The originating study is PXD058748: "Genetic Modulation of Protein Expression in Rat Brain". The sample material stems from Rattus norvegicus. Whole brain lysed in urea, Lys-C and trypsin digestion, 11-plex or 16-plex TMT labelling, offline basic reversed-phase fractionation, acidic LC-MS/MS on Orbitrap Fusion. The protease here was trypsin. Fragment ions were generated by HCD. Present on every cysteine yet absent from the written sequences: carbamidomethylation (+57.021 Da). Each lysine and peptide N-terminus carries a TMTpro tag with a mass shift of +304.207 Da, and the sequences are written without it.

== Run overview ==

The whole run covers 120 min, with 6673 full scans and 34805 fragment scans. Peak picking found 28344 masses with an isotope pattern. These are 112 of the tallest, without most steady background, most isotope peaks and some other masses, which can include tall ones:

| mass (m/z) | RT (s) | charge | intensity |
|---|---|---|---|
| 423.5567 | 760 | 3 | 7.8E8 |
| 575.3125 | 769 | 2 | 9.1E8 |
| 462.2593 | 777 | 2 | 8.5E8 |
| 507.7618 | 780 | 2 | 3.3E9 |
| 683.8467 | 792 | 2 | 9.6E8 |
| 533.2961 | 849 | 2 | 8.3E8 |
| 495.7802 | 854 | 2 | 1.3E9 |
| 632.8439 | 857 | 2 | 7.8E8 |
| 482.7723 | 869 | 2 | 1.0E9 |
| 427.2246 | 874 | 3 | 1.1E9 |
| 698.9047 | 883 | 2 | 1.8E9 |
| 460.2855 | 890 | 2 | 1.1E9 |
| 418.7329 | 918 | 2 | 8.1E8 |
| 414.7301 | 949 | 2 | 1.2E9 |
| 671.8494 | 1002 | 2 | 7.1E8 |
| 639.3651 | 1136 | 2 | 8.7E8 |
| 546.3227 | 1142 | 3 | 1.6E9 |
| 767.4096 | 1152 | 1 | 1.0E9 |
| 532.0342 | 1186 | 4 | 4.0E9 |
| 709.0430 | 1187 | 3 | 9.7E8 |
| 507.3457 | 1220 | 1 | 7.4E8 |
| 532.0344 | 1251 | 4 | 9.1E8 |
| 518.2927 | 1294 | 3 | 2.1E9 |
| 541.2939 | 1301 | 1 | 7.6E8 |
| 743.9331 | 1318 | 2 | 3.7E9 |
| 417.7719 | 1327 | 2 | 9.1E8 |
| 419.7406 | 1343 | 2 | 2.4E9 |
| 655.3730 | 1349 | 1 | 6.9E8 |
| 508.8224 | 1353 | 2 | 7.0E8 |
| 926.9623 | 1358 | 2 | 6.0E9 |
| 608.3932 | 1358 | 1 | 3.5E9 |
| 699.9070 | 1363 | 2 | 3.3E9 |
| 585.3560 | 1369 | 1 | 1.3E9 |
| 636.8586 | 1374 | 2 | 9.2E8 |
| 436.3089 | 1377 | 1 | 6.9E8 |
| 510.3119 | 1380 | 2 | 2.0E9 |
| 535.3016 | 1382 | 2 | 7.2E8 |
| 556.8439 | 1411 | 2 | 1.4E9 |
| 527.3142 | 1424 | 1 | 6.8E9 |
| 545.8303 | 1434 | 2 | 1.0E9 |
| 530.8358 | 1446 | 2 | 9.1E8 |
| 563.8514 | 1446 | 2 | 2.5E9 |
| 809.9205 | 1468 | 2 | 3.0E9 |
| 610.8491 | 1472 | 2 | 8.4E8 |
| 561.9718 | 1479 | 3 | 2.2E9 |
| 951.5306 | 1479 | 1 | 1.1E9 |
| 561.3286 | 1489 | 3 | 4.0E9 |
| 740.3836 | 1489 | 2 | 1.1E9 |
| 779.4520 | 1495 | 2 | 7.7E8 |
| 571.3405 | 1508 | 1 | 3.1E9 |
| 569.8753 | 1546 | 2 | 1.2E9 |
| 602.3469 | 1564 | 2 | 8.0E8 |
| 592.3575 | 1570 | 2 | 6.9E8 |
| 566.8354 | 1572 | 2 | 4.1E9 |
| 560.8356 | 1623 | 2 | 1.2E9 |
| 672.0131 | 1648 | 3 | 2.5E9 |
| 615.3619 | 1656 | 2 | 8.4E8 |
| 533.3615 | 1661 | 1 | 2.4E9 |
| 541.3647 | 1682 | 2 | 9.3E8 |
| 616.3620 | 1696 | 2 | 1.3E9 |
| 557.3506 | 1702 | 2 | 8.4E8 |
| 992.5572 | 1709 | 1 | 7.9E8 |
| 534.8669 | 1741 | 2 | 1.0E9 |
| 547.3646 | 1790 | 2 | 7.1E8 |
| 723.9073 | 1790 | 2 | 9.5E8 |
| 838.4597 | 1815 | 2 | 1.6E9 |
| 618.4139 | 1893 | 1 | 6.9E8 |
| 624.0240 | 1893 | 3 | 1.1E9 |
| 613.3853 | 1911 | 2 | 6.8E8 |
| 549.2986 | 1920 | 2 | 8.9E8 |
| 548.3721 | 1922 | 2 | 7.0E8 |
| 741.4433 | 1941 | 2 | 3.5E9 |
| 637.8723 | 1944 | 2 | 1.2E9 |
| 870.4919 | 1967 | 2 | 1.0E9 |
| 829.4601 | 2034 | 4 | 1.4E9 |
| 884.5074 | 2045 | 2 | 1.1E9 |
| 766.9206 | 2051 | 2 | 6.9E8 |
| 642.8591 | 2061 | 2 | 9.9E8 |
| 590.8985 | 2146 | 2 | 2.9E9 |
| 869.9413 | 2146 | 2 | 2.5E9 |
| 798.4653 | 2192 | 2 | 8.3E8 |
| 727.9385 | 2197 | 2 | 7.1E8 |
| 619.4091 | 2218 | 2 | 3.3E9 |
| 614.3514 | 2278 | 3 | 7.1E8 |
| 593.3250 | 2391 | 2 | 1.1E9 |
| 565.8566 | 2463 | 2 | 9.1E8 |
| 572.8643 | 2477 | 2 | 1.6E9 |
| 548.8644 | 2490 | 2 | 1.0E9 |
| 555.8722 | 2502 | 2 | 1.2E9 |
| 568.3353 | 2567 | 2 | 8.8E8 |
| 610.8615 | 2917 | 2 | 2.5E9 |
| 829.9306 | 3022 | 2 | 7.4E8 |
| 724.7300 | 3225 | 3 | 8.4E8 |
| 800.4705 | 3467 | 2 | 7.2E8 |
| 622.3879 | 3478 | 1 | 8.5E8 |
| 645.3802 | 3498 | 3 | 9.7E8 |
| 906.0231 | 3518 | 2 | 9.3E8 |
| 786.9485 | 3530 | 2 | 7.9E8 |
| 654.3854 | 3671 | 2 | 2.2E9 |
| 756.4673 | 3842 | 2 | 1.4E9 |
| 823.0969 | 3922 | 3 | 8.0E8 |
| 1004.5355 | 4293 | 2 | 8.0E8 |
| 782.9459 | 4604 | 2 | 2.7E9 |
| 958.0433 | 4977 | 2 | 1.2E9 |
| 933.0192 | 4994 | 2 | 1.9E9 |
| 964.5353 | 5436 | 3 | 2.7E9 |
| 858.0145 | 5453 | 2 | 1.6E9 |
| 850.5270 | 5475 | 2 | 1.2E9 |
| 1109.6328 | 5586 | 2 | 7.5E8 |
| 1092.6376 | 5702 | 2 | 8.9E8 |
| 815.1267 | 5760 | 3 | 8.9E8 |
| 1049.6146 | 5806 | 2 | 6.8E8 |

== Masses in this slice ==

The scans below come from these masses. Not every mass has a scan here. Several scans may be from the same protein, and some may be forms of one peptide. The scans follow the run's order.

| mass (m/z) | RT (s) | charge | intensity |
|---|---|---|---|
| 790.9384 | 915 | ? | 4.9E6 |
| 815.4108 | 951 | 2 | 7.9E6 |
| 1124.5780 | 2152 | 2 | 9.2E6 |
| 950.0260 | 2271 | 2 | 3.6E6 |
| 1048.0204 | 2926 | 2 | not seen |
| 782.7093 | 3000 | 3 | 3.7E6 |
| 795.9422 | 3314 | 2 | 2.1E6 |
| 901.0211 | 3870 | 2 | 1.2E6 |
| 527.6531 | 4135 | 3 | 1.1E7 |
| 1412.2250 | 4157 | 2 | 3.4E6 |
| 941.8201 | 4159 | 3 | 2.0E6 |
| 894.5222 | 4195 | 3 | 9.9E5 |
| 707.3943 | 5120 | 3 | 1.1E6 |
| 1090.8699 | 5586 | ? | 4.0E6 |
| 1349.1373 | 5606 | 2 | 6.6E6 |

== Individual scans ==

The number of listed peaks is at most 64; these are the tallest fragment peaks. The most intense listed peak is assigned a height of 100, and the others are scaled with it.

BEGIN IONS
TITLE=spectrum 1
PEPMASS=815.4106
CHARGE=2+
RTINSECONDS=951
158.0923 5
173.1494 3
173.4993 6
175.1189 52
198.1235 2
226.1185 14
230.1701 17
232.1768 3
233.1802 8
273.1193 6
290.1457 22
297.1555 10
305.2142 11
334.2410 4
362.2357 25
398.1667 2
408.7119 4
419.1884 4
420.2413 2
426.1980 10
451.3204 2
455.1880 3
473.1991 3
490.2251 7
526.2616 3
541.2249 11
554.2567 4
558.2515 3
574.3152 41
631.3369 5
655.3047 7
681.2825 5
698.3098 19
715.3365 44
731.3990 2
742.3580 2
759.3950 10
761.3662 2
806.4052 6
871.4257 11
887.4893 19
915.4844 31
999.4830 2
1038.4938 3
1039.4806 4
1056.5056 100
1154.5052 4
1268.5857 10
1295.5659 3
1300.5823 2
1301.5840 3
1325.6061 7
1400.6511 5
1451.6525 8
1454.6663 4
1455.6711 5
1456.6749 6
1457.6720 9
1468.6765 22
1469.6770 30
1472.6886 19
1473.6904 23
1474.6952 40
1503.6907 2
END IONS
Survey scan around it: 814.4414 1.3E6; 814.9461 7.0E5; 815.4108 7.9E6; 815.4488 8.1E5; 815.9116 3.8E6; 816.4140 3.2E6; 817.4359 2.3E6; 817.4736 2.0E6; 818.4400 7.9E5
Ranked matches:
  GPDGQGVPQAEDR - high, 99%
Marked peaks: 175.1189 is y1, 290.1457 is y2, 419.1884 is y3, 490.2251 is y4, 715.3365 is y6, 871.4257 is y8, 999.4830 is y9, 1056.5056 is y10, 1268.5857 is y12, 362.2357 is b1, 574.3152 is b3, 631.3369 is b4, 759.3950 is b5, 915.4844 is b7, 158.0923 is y1-17, 273.1193 is y2-17, 473.1991 is y4-17, 698.3098 is y6-17, 1038.4938 is y10-18, 1039.4806 is y10-17, 1154.5052 is y11-17, 334.2410 is a1, 731.3990 is a5, 887.4893 is a7, 806.4052 is precursor-18^2+, 198.1235 is int PQ-28, 226.1185 is int PQ, 297.1555 is int PQA, 398.1667 is int PDGQ, 426.1980 is int PQAE, 455.1880 is int PDGQG, 541.2249 is int PQAED, 554.2567 is int PDGQGV, 305.2142 is intact tag

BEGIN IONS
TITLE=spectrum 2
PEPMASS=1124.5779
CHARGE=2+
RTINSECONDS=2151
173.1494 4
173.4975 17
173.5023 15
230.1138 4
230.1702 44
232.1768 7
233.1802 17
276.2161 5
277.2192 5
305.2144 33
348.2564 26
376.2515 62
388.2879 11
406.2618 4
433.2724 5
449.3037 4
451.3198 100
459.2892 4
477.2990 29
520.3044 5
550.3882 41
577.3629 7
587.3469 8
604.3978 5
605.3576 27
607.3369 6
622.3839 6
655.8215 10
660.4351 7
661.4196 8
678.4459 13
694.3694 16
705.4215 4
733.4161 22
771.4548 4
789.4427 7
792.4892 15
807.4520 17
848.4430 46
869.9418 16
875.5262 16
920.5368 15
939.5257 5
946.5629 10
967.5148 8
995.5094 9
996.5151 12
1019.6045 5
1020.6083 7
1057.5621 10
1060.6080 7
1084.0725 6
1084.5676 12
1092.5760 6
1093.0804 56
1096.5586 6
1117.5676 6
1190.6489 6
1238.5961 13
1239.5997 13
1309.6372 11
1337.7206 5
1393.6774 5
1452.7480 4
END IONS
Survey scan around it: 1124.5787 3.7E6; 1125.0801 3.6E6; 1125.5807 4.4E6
Ranked matches:
  ATQQDFENAM[Oxidation]NQVK - high, 99%
Marked peaks: 451.3198 is y1, 550.3882 is y2, 678.4459 is y3, 792.4892 is y4, 939.5257 is y5, 376.2515 is b1, 477.2990 is b2, 605.3576 is b3, 733.4161 is b4, 848.4430 is b5, 995.5094 is b6, 1238.5961 is b8, 1309.6372 is b9, 660.4351 is y3-18, 661.4196 is y3-17, 875.5262 is y5-64, 946.5629 is y6-64, 1060.6080 is y7-64, 459.2892 is b2-18, 587.3469 is b3-18, 348.2564 is a1, 449.3037 is a2, 577.3629 is a3, 705.4215 is a4, 967.5148 is a6, 1092.5760 is precursor-64^2+, 230.1138 is int TQ, 305.2144 is intact tag, 1239.5997 is b8 13C

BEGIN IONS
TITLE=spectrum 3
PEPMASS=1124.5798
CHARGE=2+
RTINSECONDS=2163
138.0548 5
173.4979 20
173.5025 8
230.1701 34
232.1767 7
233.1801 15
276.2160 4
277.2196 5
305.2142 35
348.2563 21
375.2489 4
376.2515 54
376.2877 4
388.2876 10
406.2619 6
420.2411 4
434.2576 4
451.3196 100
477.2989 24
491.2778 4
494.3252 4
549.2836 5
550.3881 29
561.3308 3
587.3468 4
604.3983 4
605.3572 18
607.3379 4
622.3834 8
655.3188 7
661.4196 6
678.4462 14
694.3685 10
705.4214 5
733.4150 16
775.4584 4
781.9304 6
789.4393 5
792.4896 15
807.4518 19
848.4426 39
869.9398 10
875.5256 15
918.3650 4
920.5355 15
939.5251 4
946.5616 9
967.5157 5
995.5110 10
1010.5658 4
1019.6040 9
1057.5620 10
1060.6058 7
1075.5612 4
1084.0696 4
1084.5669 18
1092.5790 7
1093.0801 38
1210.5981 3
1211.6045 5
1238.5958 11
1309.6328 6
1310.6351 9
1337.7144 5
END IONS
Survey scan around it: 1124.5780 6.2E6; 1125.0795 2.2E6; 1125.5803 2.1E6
Same precursor as scan 2 and at about the same time. The peaks in common include that scan's b6, b8, b9, y1, y2, y3, y4 and y5.
Ranked matches:
  ATQQDFENAM[Oxidation]NQVK - high, 99%
Marked peaks: 451.3196 is y1, 550.3881 is y2, 678.4462 is y3, 792.4896 is y4, 939.5251 is y5, 1010.5658 is y6, 376.2515 is b1, 477.2989 is b2, 605.3572 is b3, 733.4150 is b4, 848.4426 is b5, 995.5110 is b6, 1238.5958 is b8, 1309.6328 is b9, 661.4196 is y3-17, 775.4584 is y4-17, 875.5256 is y5-64, 946.5616 is y6-64, 1060.6058 is y7-64, 587.3468 is b3-18, 348.2563 is a1, 705.4214 is a4, 967.5157 is a6, 1210.5981 is a8, 1092.5790 is precursor-64^2+, 305.2142 is intact tag, 1211.6045 is a8 13C, 1310.6351 is b9 13C

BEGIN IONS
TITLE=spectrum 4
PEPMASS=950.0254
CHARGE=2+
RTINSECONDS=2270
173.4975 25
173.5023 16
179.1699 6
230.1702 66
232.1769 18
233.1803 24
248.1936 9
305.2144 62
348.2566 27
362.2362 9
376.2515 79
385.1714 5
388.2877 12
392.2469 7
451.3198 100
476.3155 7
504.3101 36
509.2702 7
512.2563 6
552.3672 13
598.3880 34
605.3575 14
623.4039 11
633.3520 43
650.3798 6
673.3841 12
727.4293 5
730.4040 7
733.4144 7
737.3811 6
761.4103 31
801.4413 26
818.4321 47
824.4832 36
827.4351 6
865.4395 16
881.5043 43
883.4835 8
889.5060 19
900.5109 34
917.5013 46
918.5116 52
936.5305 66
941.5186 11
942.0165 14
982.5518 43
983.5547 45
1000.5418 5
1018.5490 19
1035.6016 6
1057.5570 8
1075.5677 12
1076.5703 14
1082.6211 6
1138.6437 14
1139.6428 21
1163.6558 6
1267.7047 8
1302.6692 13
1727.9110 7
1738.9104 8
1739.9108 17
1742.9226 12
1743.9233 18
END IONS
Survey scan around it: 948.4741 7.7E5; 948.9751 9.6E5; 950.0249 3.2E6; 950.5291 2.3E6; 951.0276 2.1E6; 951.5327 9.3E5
Ranked matches:
  AQEQGVTGPEFK - high, 99%
Marked peaks: 451.3198 is y1, 598.3880 is y2, 727.4293 is y3, 824.4832 is y4, 881.5043 is y5, 982.5518 is y6, 1138.6437 is y8, 376.2515 is b1, 504.3101 is b2, 633.3520 is b3, 761.4103 is b4, 818.4321 is b5, 917.5013 is b6, 1018.5490 is b7, 1075.5677 is b8, 1000.5418 is b7-18, 1057.5570 is b8-18, 348.2566 is a1, 476.3155 is a2, 605.3575 is a3, 733.4144 is a4, 889.5060 is a6, 941.5186 is precursor-17^2+, 385.1714 is int TGPE, 305.2144 is intact tag, 918.5116 is b6 13C, 942.0165 is precursor-17^2+ 13C, 983.5547 is y6 13C, 1076.5703 is b8 13C

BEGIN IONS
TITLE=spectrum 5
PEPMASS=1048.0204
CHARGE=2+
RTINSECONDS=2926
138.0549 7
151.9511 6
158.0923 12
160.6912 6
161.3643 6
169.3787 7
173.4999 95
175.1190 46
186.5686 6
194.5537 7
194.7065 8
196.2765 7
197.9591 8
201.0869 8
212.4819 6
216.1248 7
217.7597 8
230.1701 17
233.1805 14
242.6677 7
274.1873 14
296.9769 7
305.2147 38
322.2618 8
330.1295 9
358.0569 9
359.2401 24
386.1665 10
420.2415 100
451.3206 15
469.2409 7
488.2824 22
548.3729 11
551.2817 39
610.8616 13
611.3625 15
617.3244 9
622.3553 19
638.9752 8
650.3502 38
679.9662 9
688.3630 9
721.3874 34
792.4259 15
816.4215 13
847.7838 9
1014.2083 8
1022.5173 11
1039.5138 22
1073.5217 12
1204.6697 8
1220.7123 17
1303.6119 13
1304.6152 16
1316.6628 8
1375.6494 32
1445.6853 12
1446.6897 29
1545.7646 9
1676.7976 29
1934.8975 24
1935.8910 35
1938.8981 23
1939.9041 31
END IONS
Ranked matches:
  DMVAATEQEQAEEALR - high, 99%
Marked peaks: 175.1190 is y1, 359.2401 is y3, 488.2824 is y4, 617.3244 is y5, 688.3630 is y6, 816.4215 is y7, 1073.5217 is y9, 1303.6119 is y11, 1445.6853 is y13, 420.2415 is b1, 551.2817 is b2, 650.3502 is b3, 721.3874 is b4, 792.4259 is b5, 1022.5173 is b7, 158.0923 is y1-17, 622.3553 is a3, 1039.5138 is precursor-17^2+, 330.1295 is int AEE, 386.1665 is int QEQ, 305.2147 is intact tag, 1304.6152 is y11 13C

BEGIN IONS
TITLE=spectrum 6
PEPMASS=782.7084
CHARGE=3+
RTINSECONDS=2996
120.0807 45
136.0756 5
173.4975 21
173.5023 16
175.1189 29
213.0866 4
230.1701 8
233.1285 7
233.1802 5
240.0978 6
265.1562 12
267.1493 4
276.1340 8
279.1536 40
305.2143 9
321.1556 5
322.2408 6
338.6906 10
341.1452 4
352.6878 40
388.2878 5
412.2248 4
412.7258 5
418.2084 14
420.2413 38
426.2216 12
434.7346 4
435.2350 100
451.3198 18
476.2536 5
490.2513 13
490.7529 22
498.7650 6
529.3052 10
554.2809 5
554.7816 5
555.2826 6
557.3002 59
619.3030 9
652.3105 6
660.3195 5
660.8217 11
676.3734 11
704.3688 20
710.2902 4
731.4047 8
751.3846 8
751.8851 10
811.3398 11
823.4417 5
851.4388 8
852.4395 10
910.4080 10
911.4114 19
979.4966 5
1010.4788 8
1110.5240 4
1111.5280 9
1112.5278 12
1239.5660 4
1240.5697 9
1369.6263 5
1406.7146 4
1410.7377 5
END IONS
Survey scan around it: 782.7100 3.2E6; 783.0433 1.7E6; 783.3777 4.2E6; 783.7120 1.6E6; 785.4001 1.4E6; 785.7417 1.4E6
Ranked matches:
  DHFFQQETVVTCDPYR - high, 99%
Marked peaks: 175.1189 is y1, 435.2350 is y3, 710.2902 is y5, 811.3398 is y6, 910.4080 is y7, 1110.5240 is y9, 1239.5660 is y10, 420.2413 is b1, 557.3002 is b2, 279.1536 is b2^2+, 704.3688 is b3, 352.6878 is b3^2+, 851.4388 is b4, 426.2216 is b4^2+, 979.4966 is b5, 490.2513 is b5^2+, 554.2809 is b6^2+, 321.1556 is y2-17, 418.2084 is y3-17, 660.3195 is b8-18^2+, 529.3052 is a2, 676.3734 is a3, 823.4417 is a4, 213.0866 is int DP, 276.1340 is int FQ, 120.0807 is immonium F, 136.0756 is immonium Y, 305.2143 is intact tag, 554.7816 is b6^2+ 13C, 555.2826 is b6^2+ 13C2

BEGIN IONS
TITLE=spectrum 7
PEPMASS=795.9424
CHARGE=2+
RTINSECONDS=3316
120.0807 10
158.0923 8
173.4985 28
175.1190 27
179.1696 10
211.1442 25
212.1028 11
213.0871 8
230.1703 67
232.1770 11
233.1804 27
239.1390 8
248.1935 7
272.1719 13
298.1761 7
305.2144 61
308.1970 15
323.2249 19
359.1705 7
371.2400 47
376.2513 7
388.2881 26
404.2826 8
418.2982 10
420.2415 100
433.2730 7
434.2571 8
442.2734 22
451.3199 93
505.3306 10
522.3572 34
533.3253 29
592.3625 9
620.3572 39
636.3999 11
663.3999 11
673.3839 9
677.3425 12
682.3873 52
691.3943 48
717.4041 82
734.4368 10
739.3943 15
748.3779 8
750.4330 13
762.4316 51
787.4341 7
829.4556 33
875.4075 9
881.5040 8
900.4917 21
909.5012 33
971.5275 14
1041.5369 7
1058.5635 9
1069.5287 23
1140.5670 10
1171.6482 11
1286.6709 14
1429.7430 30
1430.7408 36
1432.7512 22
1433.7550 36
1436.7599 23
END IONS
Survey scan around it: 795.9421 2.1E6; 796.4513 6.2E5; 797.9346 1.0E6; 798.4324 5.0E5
Ranked matches:
  DLSAAFCAK - high, 99%
Marked peaks: 451.3199 is y1, 522.3572 is y2, 682.3873 is y3, 829.4556 is y4, 900.4917 is y5, 971.5275 is y6, 1058.5635 is y7, 1171.6482 is y8, 420.2415 is b1, 533.3253 is b2, 620.3572 is b3, 691.3943 is b4, 762.4316 is b5, 909.5012 is b6, 1069.5287 is b7, 1140.5670 is b8, 1041.5369 is y7-17, 673.3839 is b4-18, 505.3306 is a2, 592.3625 is a3, 663.3999 is a4, 734.4368 is a5, 881.5040 is a6, 787.4341 is precursor-17^2+, 120.0807 is immonium F, 305.2144 is intact tag

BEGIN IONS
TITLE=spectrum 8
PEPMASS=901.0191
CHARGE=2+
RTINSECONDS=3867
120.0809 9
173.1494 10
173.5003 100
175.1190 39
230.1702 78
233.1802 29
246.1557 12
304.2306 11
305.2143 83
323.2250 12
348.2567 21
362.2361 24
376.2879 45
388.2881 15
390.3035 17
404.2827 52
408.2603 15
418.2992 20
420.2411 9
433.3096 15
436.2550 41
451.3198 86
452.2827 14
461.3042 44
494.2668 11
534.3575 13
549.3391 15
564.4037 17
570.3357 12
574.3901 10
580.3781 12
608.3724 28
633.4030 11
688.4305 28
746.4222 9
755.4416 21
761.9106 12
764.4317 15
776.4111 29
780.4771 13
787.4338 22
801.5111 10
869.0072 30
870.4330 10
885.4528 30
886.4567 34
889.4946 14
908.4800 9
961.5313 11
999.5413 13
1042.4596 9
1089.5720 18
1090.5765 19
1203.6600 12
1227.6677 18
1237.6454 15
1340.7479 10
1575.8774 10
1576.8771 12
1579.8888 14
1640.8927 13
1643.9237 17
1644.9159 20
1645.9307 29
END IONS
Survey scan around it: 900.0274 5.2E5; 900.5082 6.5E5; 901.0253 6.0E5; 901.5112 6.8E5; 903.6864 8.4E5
Ranked matches:
  MLTNGSLSEIK - fairly high, 85%
  something else - very low, 15%
Marked peaks: 451.3198 is y1, 564.4037 is y2, 780.4771 is y4, 436.2550 is b1, 549.3391 is b2, 764.4317 is b4, 908.4800 is b6, 1237.6454 is b9, 433.3096 is y1-18, 746.4222 is b4-18, 408.2603 is a1, 305.2143 is intact tag

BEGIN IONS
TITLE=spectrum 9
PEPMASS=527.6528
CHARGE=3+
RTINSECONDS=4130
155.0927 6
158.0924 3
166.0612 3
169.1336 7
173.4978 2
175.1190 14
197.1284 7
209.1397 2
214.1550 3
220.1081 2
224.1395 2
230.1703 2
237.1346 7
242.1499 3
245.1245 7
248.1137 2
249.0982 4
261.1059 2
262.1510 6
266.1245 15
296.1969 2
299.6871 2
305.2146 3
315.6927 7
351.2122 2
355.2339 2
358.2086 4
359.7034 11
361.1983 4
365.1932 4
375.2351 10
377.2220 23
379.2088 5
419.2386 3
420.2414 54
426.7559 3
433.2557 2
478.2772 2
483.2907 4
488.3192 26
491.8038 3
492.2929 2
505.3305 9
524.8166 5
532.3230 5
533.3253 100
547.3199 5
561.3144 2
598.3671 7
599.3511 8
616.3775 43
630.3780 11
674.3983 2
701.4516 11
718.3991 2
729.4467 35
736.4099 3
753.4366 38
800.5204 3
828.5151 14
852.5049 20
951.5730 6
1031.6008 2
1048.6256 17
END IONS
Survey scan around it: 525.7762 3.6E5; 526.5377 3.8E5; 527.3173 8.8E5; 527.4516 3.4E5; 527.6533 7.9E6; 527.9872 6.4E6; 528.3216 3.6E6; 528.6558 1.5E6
Ranked matches:
  DIPVVHQLLSR - high, 99%
Marked peaks: 175.1190 is y1, 262.1510 is y2, 375.2351 is y3, 488.3192 is y4, 616.3775 is y5, 753.4366 is y6, 377.2220 is y6^2+, 852.5049 is y7, 426.7559 is y7^2+, 951.5730 is y8, 1048.6256 is y9, 524.8166 is y9^2+, 420.2414 is b1, 533.3253 is b2, 630.3780 is b3, 729.4467 is b4, 828.5151 is b5, 483.2907 is b6^2+, 547.3199 is b7^2+, 158.0924 is y1-17, 245.1245 is y2-17, 358.2086 is y3-17, 598.3671 is y5-18, 599.3511 is y5-17, 299.6871 is y5-18^2+, 736.4099 is y6-17, 1031.6008 is y9-17, 505.3305 is a2, 701.4516 is a4, 800.5204 is a5, 169.1336 is int PV-28, 197.1284 is int PV, 209.1397 is int VH-28, 214.1550 is int QL-28, 237.1346 is int VH, 242.1499 is int QL, 266.1245 is int HQ, 296.1969 is int PVV, 355.2339 is int QLL, 365.1932 is int VHQ, 379.2088 is int HQL, 433.2557 is int PVVH, 478.2772 is int VHQL, 492.2929 is int HQLL, 561.3144 is int PVVHQ, 674.3983 is int PVVHQL, 305.2146 is intact tag

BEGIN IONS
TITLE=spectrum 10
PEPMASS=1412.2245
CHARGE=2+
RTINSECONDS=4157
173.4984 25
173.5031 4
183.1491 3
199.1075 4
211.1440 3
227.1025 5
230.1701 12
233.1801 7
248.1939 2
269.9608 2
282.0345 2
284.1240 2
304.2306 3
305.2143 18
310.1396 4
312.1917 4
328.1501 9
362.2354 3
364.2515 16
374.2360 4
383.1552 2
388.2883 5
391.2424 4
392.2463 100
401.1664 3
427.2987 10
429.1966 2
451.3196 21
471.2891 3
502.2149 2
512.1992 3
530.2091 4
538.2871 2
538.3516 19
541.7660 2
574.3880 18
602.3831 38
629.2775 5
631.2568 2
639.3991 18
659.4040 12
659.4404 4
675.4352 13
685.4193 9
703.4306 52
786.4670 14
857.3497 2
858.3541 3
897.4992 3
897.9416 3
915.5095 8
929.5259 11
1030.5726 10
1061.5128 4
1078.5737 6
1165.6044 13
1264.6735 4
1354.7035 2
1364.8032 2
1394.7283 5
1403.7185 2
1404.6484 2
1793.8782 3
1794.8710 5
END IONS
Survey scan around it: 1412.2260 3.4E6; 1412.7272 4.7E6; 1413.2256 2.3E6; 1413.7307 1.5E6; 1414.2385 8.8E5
Ranked matches:
  SPLTPETPSSEEVSYEFTSK - high, 99%
Marked peaks: 451.3196 is y1, 538.3516 is y2, 639.3991 is y3, 786.4670 is y4, 915.5095 is y5, 1078.5737 is y6, 1165.6044 is y7, 1264.6735 is y8, 1793.8782 is y13, 392.2463 is b1, 602.3831 is b3, 703.4306 is b4, 929.5259 is b6, 1030.5726 is b7, 897.4992 is y5-18, 471.2891 is b2-18, 685.4193 is b4-18, 364.2515 is a1, 574.3880 is a3, 675.4352 is a4, 1403.7185 is precursor-17^2+, 183.1491 is int PL-28, 199.1075 is int TP, 211.1440 is int PL, 227.1025 is int PE, 310.1396 is int TPE-18, 312.1917 is int PLT, 328.1501 is int TPE, 401.1664 is int PSSE, 429.1966 is int TPET, 530.2091 is int PSSEE, 538.2871 is int PLTPE, 629.2775 is int PSSEEV, 305.2143 is intact tag, 1794.8710 is y13 13C

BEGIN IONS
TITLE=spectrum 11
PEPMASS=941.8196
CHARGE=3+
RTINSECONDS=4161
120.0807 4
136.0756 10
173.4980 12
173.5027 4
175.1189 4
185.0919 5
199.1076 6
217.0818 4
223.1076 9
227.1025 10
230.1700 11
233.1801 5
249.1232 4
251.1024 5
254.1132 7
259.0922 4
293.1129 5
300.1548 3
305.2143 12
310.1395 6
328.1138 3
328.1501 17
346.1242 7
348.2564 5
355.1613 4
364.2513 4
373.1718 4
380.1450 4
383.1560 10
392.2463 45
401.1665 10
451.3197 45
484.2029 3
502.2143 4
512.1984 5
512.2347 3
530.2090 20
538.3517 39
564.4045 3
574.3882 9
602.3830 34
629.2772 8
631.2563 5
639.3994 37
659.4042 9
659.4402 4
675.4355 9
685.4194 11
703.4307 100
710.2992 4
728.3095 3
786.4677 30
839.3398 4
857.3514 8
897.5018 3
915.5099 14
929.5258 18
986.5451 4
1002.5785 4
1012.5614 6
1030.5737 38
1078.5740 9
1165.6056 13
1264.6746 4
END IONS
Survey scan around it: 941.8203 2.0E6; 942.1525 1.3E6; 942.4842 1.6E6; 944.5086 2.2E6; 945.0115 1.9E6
The same neutral mass as scan 10, at another charge and at about the same time. Shared peaks include that scan's y1, y2, y3, y4, y5, y6, y7 and y8.
Ranked matches:
  SPLTPETPSSEEVSYEFTSK - high, 99%
Marked peaks: 451.3197 is y1, 538.3517 is y2, 639.3994 is y3, 786.4677 is y4, 915.5099 is y5, 1078.5740 is y6, 1165.6056 is y7, 1264.6746 is y8, 392.2463 is b1, 602.3830 is b3, 703.4307 is b4, 929.5258 is b6, 1030.5737 is b7, 897.5018 is y5-18, 685.4194 is b4-18, 1012.5614 is b7-18, 364.2513 is a1, 574.3882 is a3, 675.4355 is a4, 1002.5785 is a7, 185.0919 is int PS, 199.1076 is int TP, 217.0818 is int SE, 223.1076 is int SY-28, 227.1025 is int PE, 249.1232 is int FT, 251.1024 is int SY, 259.0922 is int EE, 293.1129 is int YE, 310.1395 is int TPE-18, 328.1138 is int SEE-18, 328.1501 is int TPE, 346.1242 is int SEE, 373.1718 is int TPSS, 380.1450 is int SYE, 401.1665 is int PSSE, 512.2347 is int PETPS, 530.2090 is int PSSEE, 629.2772 is int PSSEEV, 120.0807 is immonium F, 136.0756 is immonium Y, 305.2143 is intact tag

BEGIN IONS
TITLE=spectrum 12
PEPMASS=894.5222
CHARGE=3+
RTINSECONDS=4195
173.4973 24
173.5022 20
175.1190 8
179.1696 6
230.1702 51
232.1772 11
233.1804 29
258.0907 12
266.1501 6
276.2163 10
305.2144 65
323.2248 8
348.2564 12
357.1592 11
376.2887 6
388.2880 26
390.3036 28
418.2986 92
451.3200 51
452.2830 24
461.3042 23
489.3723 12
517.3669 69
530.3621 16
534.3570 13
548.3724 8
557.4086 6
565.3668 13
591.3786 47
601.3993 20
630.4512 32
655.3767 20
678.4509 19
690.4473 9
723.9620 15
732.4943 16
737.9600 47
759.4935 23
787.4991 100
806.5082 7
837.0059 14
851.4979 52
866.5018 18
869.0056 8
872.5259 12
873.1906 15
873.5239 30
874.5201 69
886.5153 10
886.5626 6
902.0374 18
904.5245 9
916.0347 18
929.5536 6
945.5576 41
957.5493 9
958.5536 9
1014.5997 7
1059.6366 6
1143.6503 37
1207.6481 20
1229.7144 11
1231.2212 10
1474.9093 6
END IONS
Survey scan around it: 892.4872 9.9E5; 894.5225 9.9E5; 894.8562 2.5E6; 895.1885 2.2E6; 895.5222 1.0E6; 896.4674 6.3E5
Ranked matches:
  LVIEDAPKPCVPVGM[Oxidation]K - high, 99%
Marked peaks: 451.3200 is y1, 655.3767 is y3, 851.4979 is y5, 1207.6481 is y8, 869.0056 is y10^2+, 904.5245 is y11^2+, 418.2986 is b1, 517.3669 is b2, 630.4512 is b3, 759.4935 is b4, 874.5201 is b5, 945.5576 is b6, 1474.9093 is b8, 737.9600 is b8^2+, 866.5018 is b10^2+, 916.0347 is b11^2+, 534.3570 is y2-64, 591.3786 is y3-64, 690.4473 is y4-64, 787.4991 is y5-64, 886.5626 is y6-64, 1143.6503 is y8-64, 837.0059 is y10-64^2+, 872.5259 is y11-64^2+, 390.3036 is a1, 489.3723 is a2, 873.1906 is precursor-64^3+, 258.0907 is int PC, 357.1592 is int PCV, 530.3621 is int PK, 601.3993 is int APK, 886.5153 is int PKPCV, 305.2144 is intact tag, 873.5239 is precursor-64^3+ 13C

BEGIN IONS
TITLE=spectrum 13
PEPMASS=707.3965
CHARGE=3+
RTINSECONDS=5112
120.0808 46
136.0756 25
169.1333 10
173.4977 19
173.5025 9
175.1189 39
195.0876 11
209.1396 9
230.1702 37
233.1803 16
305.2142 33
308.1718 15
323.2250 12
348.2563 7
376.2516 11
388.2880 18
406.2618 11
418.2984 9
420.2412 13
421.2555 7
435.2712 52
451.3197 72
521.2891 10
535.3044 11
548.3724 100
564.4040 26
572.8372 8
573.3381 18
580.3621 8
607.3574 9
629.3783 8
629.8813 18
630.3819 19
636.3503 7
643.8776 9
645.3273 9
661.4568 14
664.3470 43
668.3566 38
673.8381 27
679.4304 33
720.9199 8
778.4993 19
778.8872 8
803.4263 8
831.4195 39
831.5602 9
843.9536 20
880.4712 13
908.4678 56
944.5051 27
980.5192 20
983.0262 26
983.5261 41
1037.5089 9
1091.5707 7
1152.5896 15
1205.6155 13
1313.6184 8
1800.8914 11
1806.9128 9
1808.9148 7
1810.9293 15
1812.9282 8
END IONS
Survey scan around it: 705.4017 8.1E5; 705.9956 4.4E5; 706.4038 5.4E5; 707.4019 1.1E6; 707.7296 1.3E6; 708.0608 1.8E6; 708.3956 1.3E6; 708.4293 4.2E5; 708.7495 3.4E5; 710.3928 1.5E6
Ranked matches:
  DTFYIFNHVDIK - high, 99%
Marked peaks: 451.3197 is y1, 564.4040 is y2, 679.4304 is y3, 778.4993 is y4, 420.2412 is b1, 521.2891 is b2, 668.3566 is b3, 831.4195 is b4, 944.5051 is b5, 1091.5707 is b6, 1205.6155 is b7, 778.8872 is b10^2+, 803.4263 is a4, 120.0808 is immonium F, 136.0756 is immonium Y, 305.2142 is intact tag
Another precursor seems to contribute: AKFEELNMDLFR (3+), giving 175.1189 is y1, 435.2712 is y3, 908.4678 is y7, 1037.5089 is y8, 1313.6184 is y10

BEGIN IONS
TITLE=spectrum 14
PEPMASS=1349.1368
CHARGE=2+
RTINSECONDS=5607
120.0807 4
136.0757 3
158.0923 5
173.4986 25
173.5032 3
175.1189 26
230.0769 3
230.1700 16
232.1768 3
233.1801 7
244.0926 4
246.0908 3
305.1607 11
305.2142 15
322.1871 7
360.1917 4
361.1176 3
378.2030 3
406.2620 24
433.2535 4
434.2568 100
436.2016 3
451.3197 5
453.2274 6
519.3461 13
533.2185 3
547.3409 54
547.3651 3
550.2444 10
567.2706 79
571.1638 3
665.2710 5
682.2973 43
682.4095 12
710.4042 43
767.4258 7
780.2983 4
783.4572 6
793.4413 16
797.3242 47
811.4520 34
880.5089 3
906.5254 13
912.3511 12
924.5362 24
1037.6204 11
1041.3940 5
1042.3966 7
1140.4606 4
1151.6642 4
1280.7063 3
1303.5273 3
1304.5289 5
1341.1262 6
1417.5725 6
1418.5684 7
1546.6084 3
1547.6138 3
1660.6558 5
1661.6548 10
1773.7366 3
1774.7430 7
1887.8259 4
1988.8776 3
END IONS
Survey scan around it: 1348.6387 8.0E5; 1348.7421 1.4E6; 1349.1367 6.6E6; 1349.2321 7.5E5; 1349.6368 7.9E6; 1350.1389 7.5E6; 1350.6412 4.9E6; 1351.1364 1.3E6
Ranked matches:
  ELYTLLNENYVEDDDNMFR - high, 99%
Marked peaks: 175.1189 is y1, 322.1871 is y2, 453.2274 is y3, 567.2706 is y4, 682.2973 is y5, 797.3242 is y6, 912.3511 is y7, 1041.3940 is y8, 1140.4606 is y9, 1303.5273 is y10, 1417.5725 is y11, 1546.6084 is y12, 1660.6558 is y13, 1773.7366 is y14, 434.2568 is b1, 547.3409 is b2, 710.4042 is b3, 811.4520 is b4, 924.5362 is b5, 1037.6204 is b6, 1151.6642 is b7, 1280.7063 is b8, 158.0923 is y1-17, 305.1607 is y2-17, 436.2016 is y3-17, 550.2444 is y4-17, 665.2710 is y5-17, 780.2983 is y6-17, 793.4413 is b4-18, 906.5254 is b5-18, 406.2620 is a1, 519.3461 is a2, 682.4095 is a3, 783.4572 is a4, 230.0769 is int DN, 244.0926 is int NE, 246.0908 is int NM, 360.1917 is int LYT-18, 361.1176 is int DNM, 378.2030 is int LYT, 120.0807 is immonium F, 136.0757 is immonium Y, 305.2142 is intact tag, 1418.5684 is y11 13C, 1547.6138 is y12 13C

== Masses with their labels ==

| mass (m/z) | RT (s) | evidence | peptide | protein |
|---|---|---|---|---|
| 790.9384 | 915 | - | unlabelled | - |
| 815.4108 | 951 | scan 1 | GPDGQGVPQAEDR | Ank3 |
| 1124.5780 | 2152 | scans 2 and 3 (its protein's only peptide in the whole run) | ATQQDFENAM[Oxidation]NQVK | Eci2 (rests on one peptide) |
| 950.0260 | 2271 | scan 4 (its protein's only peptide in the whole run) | AQEQGVTGPEFK | Kif21b (rests on one peptide) |
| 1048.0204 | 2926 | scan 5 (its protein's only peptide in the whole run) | DMVAATEQEQAEEALR | Secisbp2l (rests on one peptide) |
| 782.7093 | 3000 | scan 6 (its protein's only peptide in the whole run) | DHFFQQETVVTCDPYR | Spred1 (rests on one peptide) |
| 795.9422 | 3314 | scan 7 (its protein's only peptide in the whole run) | DLSAAFCAK | Cox18 (rests on one peptide) |
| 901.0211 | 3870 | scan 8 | MLTNGSLSEIK | Ank3 |
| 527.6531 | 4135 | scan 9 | DIPVVHQLLSR | Nmt1 |
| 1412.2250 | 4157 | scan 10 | SPLTPETPSSEEVSYEFTSK | Ank3 |
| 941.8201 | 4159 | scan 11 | SPLTPETPSSEEVSYEFTSK | Ank3 |
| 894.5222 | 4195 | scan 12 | LVIEDAPKPCVPVGM[Oxidation]K | Ank3 |
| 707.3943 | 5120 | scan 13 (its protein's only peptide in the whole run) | DTFYIFNHVDIK | Tm9sf2 (rests on one peptide) |
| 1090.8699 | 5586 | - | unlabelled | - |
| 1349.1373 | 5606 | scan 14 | ELYTLLNENYVEDDDNMFR | Nmt1 |

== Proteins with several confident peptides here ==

- Scans 1, 8, 10, 11 and 12: 4 peptides of Ankyrin 3 (Ank3, A0ABK0M8U1). These scans cover residues 2606-2618, 2859-2869, 3110-3129 and 4229-4244 of its 4292 residues.
- Scans 9 and 14: 2 peptides of Glycylpeptide N-tetradecanoyltransferase 1 (Nmt1, Q8K1Q0). These scans cover residues 171-189 and 345-355 of its 496 residues.